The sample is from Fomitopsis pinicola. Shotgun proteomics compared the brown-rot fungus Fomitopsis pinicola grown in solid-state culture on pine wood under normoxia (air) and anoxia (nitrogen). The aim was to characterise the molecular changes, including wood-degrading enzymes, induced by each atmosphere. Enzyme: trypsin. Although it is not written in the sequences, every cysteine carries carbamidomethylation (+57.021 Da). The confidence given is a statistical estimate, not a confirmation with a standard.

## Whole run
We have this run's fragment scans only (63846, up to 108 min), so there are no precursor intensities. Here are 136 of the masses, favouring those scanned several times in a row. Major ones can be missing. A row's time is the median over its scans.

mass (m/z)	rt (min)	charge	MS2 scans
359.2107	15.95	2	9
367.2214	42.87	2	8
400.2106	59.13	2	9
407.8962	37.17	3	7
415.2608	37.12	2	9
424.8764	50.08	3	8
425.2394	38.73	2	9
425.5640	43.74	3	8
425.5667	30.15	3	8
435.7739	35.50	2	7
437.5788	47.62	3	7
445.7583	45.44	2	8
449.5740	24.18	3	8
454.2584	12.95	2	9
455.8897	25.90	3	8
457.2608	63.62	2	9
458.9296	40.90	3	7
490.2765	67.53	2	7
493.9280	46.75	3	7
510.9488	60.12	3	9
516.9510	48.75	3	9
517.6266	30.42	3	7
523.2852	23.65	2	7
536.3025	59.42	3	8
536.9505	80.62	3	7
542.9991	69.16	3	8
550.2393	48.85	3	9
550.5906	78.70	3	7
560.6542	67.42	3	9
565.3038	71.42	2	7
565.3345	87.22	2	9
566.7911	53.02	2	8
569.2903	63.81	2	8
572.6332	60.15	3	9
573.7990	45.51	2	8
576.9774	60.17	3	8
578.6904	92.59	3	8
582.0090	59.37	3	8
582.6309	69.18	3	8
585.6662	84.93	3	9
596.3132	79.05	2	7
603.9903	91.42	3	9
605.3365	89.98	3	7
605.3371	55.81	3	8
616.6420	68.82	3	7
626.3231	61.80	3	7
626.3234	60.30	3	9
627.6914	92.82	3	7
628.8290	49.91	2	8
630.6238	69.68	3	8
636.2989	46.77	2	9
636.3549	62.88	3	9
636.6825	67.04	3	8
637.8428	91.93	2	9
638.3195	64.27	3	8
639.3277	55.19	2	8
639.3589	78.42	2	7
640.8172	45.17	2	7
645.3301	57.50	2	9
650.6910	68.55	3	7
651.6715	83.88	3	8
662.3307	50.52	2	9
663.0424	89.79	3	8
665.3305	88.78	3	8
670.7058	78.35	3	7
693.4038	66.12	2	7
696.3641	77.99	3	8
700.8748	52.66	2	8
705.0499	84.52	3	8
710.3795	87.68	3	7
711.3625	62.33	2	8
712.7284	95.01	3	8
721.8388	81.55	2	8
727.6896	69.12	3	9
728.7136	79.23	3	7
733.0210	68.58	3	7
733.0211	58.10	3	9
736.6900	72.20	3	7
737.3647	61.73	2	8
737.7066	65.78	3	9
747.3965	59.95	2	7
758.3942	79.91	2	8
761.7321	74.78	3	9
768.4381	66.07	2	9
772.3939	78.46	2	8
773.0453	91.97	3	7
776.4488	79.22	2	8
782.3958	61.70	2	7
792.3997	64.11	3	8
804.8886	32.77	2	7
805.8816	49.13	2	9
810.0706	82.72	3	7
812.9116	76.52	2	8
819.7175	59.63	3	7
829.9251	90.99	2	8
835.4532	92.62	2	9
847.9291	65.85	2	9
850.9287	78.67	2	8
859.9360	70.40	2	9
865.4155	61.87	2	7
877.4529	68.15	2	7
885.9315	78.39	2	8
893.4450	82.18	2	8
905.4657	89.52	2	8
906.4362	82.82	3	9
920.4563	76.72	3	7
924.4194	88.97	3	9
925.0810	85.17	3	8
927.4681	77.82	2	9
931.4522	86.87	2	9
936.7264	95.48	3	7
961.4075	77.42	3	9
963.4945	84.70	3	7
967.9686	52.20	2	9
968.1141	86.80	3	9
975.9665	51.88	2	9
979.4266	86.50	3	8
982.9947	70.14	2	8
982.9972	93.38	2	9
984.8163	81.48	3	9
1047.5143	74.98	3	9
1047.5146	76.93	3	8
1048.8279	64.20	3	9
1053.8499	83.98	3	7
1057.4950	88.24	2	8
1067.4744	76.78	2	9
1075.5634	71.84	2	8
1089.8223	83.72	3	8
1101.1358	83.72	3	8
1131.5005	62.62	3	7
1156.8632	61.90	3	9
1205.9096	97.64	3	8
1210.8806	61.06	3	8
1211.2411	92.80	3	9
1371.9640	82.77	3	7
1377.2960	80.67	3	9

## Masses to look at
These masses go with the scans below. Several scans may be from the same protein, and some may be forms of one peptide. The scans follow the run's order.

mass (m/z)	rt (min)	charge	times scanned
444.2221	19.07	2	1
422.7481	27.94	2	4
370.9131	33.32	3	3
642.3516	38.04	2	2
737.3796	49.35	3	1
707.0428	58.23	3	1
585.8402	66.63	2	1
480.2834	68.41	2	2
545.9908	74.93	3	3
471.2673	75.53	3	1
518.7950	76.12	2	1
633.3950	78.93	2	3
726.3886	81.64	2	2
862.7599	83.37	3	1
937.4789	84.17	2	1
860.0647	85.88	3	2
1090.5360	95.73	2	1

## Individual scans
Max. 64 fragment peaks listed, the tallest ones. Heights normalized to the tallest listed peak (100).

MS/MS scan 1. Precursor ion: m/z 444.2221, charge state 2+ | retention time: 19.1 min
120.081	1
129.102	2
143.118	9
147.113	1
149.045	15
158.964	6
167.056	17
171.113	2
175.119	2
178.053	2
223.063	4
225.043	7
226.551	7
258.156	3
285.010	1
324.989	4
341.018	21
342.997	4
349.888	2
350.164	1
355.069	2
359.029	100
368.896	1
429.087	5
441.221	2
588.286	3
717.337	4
Match: GLEFHER 90%
Source protein: Cytochrome P450 (FOMPIDRAFT_38782, S8EK59, Fomitopsis schrenkii)
Explained peaks: 143.118: a2; 717.337: y5; 588.286: y4; 441.221: y3; 171.113: b2; 175.119: y1; 350.164: y5-H2O++; 120.081: imm F

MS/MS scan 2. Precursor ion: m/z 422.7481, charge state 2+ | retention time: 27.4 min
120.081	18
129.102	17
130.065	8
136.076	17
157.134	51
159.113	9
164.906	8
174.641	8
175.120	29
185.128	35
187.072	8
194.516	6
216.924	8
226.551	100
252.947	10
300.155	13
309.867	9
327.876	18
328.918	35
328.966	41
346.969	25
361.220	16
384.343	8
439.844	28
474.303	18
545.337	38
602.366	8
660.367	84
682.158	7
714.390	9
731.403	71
Match: IADALVSR 99%
Source protein: cAMP-dependent protein kinase regulatory subunit (FOMPIDRAFT_1015072, S8FX12, Fomitopsis schrenkii)
Explained peaks: 660.367: y6; 731.403: y7; 157.134: a2; 545.337: y5; 185.128: b2; 175.120: y1; 474.303: y4; 361.220: y3; 300.155: b3; 187.072: int(AD)

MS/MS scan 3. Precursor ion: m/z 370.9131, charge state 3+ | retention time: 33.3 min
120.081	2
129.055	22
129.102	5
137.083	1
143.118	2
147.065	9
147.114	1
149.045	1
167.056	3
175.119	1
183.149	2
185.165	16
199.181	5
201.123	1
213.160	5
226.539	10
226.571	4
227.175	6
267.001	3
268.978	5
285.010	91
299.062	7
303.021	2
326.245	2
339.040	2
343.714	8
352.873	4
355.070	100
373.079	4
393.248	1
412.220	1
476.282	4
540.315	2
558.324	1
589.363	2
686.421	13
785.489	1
Match: VLIVPLSNKK 99%
Source protein: glycine--tRNA ligase (FOMPIDRAFT_1112855, S8EPC4, Fomitopsis schrenkii)
Explained peaks: 185.165: a2; 686.421: y6; 343.714: y6++; 213.160: b2; 129.102: y1-H2O; 476.282: y4; 589.363: y5; 326.245: b3; 393.248: y7++; 147.114: y1; 785.489: y7

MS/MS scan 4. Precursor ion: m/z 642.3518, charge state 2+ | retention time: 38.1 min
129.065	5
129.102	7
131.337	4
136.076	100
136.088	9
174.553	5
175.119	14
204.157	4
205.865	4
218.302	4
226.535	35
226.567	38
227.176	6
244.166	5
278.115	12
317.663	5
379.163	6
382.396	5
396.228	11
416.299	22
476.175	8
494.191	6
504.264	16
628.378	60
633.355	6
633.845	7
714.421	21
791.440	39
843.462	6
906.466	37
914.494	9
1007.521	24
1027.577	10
Match: QQLAEPIVTER 90%
Source protein: glycine--tRNA ligase (FOMPIDRAFT_1112855, S8EPC4, Fomitopsis schrenkii)
Explained peaks: 714.421: y6; 175.119: y1; 1027.577: y9; 914.494: y8; 633.845: prec-NH3++; 843.462: y7; 633.355: prec-H2O++

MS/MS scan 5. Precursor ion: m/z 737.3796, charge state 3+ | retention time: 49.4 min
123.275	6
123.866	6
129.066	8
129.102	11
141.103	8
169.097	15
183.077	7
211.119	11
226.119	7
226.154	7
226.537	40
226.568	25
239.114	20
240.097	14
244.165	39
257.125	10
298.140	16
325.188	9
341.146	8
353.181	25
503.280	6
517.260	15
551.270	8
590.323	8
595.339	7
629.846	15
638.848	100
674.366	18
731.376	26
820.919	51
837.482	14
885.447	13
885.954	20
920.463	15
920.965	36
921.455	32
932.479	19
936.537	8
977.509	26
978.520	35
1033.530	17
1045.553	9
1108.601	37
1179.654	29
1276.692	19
Match: QQLAEPIVTEREVAEPNMR 90%
Source protein: glycine--tRNA ligase (FOMPIDRAFT_1112855, S8EPC4, Fomitopsis schrenkii)
Explained peaks: 820.919: y14++; 920.965: y16++; 731.376: prec-H2O+++; 977.509: y17++; 353.181: b3-NH3; 885.954: y15++ iso1; 239.114: b2-H2O; 298.140: int(AEP); 517.260: y4; 240.097: b2-NH3; 885.447: y15++; 257.125: b2; 341.146: int(EPN); 551.270: y9++

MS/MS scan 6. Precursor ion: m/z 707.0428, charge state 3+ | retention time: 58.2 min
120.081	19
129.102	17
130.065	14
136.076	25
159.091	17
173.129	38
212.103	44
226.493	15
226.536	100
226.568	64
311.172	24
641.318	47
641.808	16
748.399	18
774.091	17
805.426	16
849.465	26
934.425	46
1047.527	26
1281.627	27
Match: SIPNVILTPHIGGSTEEAQR 60%
Source protein: Phosphoglycerate dehydrogenase (DAEQUDRAFT_754869, A0A165T242, Daedalea quercina), if the peptide is right
Explained peaks: 641.318: y12++; 934.425: y9; 173.129: a2; 1281.627: y12; 1047.527: y10; 311.172: int(PNV)

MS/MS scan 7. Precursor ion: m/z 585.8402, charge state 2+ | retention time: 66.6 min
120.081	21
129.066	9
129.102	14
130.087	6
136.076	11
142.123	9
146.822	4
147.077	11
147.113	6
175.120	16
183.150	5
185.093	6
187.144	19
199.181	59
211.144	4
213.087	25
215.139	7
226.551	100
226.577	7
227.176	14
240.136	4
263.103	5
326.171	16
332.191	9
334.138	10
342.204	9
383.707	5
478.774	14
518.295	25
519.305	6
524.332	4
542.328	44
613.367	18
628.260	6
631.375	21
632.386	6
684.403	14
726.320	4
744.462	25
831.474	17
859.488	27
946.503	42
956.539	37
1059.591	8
Match: LTPDLLTIER 99%
Source protein: glycine--tRNA ligase (FOMPIDRAFT_1112855, S8EPC4, Fomitopsis schrenkii)
Explained peaks: 956.539: y8; 859.488: y7; 518.295: y4; 744.462: y6; 631.375: y5; 187.144: a2; 613.367: y5-H2O; 175.120: y1; 326.171: int(PDL); 478.774: y8++; 215.139: b2
Apparently also in the isolation window: IIDFAAPLGQK [z=2] - 147.113: y1; 227.176: b2; 332.191: y3; 342.204: b3; 542.328: y5; 684.403: y7; 831.474: y8; 946.503: y9; 1059.591: y10

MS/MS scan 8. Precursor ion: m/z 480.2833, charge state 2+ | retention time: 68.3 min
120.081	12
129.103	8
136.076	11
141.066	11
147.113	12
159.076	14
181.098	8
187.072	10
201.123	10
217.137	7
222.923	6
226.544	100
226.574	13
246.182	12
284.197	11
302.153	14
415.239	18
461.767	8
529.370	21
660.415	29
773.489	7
Match: ADIMAVLVK 99%
Source protein: Cytochrome P450 (FOMPIDRAFT_38782, S8EK59, Fomitopsis schrenkii)
Explained peaks: 660.415: y6; 529.370: y5; 415.239: int(IMAV); 159.076: a2; 302.153: int(MAV); 246.182: y2; 147.113: y1; 284.197: int(AVL); 187.072: b2; 129.103: y1-H2O; 773.489: y7

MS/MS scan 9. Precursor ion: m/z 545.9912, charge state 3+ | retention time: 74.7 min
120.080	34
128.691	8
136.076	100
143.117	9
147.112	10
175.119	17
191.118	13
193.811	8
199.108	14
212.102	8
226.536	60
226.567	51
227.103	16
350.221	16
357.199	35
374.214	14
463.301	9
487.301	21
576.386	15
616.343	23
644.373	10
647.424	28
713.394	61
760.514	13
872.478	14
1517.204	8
Match: VLHLLALYPEIQAR 99%
Source protein: Cytochrome P450 (FOMPIDRAFT_38782, S8EK59, Fomitopsis schrenkii)
Explained peaks: 136.076: imm Y; 713.394: y6; 357.199: y6++; 647.424: b6; 616.343: y5; 487.301: y4; 175.119: y1; 350.221: b3; 227.103: int(PE); 576.386: b5; 199.108: int(PE-CO); 374.214: y3; 760.514: b7; 463.301: b4

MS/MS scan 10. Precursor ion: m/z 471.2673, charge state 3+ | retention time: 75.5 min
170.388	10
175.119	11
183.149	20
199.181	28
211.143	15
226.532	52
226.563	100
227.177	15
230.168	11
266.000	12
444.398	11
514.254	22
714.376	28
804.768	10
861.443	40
Match: ILNPLFSIAHMR 90%
Source protein: Cytochrome P450 (FOMPIDRAFT_38782, S8EK59, Fomitopsis schrenkii)
Explained peaks: 861.443: y7; 714.376: y6; 199.181: a2; 514.254: y4; 227.177: b2; 175.119: y1

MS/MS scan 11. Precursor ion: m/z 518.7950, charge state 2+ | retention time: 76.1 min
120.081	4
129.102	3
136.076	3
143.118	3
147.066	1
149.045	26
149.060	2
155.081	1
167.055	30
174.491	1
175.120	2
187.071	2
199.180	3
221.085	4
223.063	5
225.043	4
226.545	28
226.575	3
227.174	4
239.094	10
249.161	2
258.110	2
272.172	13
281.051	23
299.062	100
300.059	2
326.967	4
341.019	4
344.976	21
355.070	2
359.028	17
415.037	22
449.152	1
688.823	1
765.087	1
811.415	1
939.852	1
Match: ILYLFDPR 90%
Source protein: Cytochrome P450 (FOMPIDRAFT_38782, S8EK59, Fomitopsis schrenkii)
Explained peaks: 272.172: y2; 120.081: imm F; 227.174: b2; 136.076: imm Y; 199.180: a2; 175.120: y1

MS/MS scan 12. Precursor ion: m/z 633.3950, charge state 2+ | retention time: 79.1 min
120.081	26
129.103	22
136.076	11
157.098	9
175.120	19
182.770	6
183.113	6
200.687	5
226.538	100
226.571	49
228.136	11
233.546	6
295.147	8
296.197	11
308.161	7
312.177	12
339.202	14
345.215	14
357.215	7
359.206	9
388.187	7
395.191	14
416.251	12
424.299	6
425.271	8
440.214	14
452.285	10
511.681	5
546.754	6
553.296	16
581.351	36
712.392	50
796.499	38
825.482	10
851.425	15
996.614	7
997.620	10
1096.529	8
Match: GVLSLPALVAPTK 99%
Source protein: glycine--tRNA ligase (FOMPIDRAFT_1112855, S8EPC4, Fomitopsis schrenkii)
Explained peaks: 796.499: y8; 129.103: a2; 339.202: b4-H2O; 345.215: y3; 416.251: y4; 452.285: b5-H2O; 157.098: b2; 996.614: y10; 357.215: b4

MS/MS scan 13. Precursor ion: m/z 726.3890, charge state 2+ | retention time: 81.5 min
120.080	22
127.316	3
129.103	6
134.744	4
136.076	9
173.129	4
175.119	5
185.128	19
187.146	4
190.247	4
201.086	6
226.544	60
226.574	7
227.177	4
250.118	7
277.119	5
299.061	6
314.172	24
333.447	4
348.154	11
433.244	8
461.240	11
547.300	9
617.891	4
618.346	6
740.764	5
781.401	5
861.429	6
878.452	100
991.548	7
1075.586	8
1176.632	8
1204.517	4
Match: IAEFIPYAPFQR 99%
Source protein: Cytochrome P450 (FOMPIDRAFT_38782, S8EK59, Fomitopsis schrenkii)
Explained peaks: 878.452: y7; 314.172: b3; 120.080: imm F; 185.128: b2; 461.240: b4; 348.154: int(AEF); 136.076: imm Y; 547.300: y4; 433.244: a4; 991.548: y8; 201.086: int(AE); 861.429: y7-NH3; 175.119: y1; 277.119: int(EF); 781.401: y6

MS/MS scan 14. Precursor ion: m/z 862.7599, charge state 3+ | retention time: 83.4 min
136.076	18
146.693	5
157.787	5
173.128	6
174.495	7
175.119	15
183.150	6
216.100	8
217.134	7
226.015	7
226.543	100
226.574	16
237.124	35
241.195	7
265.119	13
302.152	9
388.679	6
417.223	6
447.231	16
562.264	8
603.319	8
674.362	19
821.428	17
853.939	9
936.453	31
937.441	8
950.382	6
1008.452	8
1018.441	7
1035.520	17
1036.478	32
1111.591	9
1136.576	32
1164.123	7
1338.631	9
Match: YSRNDELGTPFGITVDFASVQNR 90%
Source protein: glycine--tRNA ligase (FOMPIDRAFT_1112855, S8EPC4, Fomitopsis schrenkii)
Explained peaks: 1036.478: b9; 1136.576: y10; 936.453: y8; 674.362: y6; 136.076: imm Y; 1035.520: y9; 821.428: y7; 175.119: y1; 302.152: int(PFG); 603.319: y5; 417.223: y3

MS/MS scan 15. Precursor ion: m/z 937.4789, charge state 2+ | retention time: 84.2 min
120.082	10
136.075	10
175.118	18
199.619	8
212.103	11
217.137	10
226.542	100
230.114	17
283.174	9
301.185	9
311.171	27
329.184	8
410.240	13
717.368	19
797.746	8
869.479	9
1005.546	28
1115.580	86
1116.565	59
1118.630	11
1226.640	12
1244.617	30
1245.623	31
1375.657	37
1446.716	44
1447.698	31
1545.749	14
Match: AASVVAMEPSTLWQLDR 99%
Source protein: cAMP-dependent protein kinase regulatory subunit (FOMPIDRAFT_1015072, S8FX12, Fomitopsis schrenkii)
Explained peaks: 1115.580: y9; 1446.716: y12; 1375.657: y11; 1245.623: y10 iso1; 1244.617: y10; 311.171: b4-H2O; 717.368: y5; 175.118: y1; 230.114: b3; 1545.749: y13; 410.240: b5-H2O; 1226.640: y10-H2O; 212.103: b3-H2O; 301.185: a4; 329.184: b4

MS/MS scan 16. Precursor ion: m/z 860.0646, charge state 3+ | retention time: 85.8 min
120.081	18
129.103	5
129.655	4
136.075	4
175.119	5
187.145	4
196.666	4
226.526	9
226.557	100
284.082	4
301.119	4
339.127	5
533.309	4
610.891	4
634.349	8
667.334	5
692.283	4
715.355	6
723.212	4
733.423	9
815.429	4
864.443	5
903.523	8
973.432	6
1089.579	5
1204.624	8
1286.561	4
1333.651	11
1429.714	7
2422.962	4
Match: QGDMGDTFFFVEDGEAVVTKTER 90%
Source protein: cAMP-dependent protein kinase regulatory subunit (FOMPIDRAFT_1015072, S8FX12, Fomitopsis schrenkii)
Explained peaks: 120.081: imm F; 1333.651: y12; 733.423: y6; 1204.624: y11; 634.349: y5; 903.523: y8; 667.334: y12++; 175.119: y1; 1089.579: y10; 533.309: y4; 301.119: b3; 284.082: b3-NH3

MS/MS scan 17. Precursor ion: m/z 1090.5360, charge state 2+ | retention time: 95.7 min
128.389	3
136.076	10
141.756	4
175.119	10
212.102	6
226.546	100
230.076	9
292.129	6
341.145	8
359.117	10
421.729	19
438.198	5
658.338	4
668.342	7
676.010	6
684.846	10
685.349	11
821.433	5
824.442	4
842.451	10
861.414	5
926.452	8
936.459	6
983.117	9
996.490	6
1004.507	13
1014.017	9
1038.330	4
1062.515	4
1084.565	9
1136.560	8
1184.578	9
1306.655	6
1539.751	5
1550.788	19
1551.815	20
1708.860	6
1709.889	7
Against scan 14, this peptide measures about 406.20 Da lighter. Shared peaks include scan 14's y1, y7, y8 and y10.
Match: NDELGTPFGITVDFASVQNR 90%
Source protein: glycine--tRNA ligase (FOMPIDRAFT_1112855, S8EPC4, Fomitopsis schrenkii)
Explained peaks: 1550.788: y14; 359.117: b3; 175.119: y1; 230.076: b2; 1136.560: y10; 936.459: y8; 1708.860: y16; 1306.655: y12; 821.433: y7

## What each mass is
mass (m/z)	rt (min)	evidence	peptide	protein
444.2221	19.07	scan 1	GLEFHER	Cytochrome P450 (S8EK59)
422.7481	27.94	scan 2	IADALVSR	cAMP-dependent protein kinase regulatory subunit (S8FX12)
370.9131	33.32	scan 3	VLIVPLSNKK	glycine--tRNA ligase (S8EPC4)
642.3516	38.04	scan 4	QQLAEPIVTER	glycine--tRNA ligase (S8EPC4)
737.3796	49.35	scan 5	QQLAEPIVTEREVAEPNMR	glycine--tRNA ligase (S8EPC4)
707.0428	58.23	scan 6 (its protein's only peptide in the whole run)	SIPNVILTPHIGGSTEEAQR (uncertain)	Phosphoglycerate dehydrogenase (A0A165T242), if the peptide is right (rests on one peptide)
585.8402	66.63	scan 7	LTPDLLTIER	glycine--tRNA ligase (S8EPC4)
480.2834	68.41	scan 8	ADIMAVLVK	Cytochrome P450 (S8EK59)
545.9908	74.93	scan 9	VLHLLALYPEIQAR	Cytochrome P450 (S8EK59)
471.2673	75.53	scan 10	ILNPLFSIAHMR	Cytochrome P450 (S8EK59)
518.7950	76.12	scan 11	ILYLFDPR	Cytochrome P450 (S8EK59)
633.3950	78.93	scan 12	GVLSLPALVAPTK	glycine--tRNA ligase (S8EPC4)
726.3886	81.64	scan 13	IAEFIPYAPFQR	Cytochrome P450 (S8EK59)
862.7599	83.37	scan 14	YSRNDELGTPFGITVDFASVQNR	glycine--tRNA ligase (S8EPC4)
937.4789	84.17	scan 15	AASVVAMEPSTLWQLDR	cAMP-dependent protein kinase regulatory subunit (S8FX12)
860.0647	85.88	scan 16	QGDMGDTFFFVEDGEAVVTKTER	cAMP-dependent protein kinase regulatory subunit (S8FX12)
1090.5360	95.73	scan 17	NDELGTPFGITVDFASVQNR	glycine--tRNA ligase (S8EPC4)

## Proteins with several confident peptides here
- Scans 1, 8, 9, 10, 11 and 13: 6 peptides of Cytochrome P450 (FOMPIDRAFT_38782, S8EK59, Fomitopsis schrenkii). These scans cover residues 56-62, 81-88, 133-144, 242-253, 287-295 and 333-346 of its 542 residues.
- Scans 2, 15 and 16: 3 peptides of cAMP-dependent protein kinase regulatory subunit (FOMPIDRAFT_1015072, S8FX12, Fomitopsis schrenkii). These scans cover residues 326-342, 381-388 and 399-421 of its 986 residues.
- Scans 3, 4, 5, 7, 12, 14 and 17: 7 peptides of glycine--tRNA ligase (FOMPIDRAFT_1112855, S8EPC4, Fomitopsis schrenkii). These scans cover residues 410-428, 477-486, 529-551 and 584-606 of its 657 residues.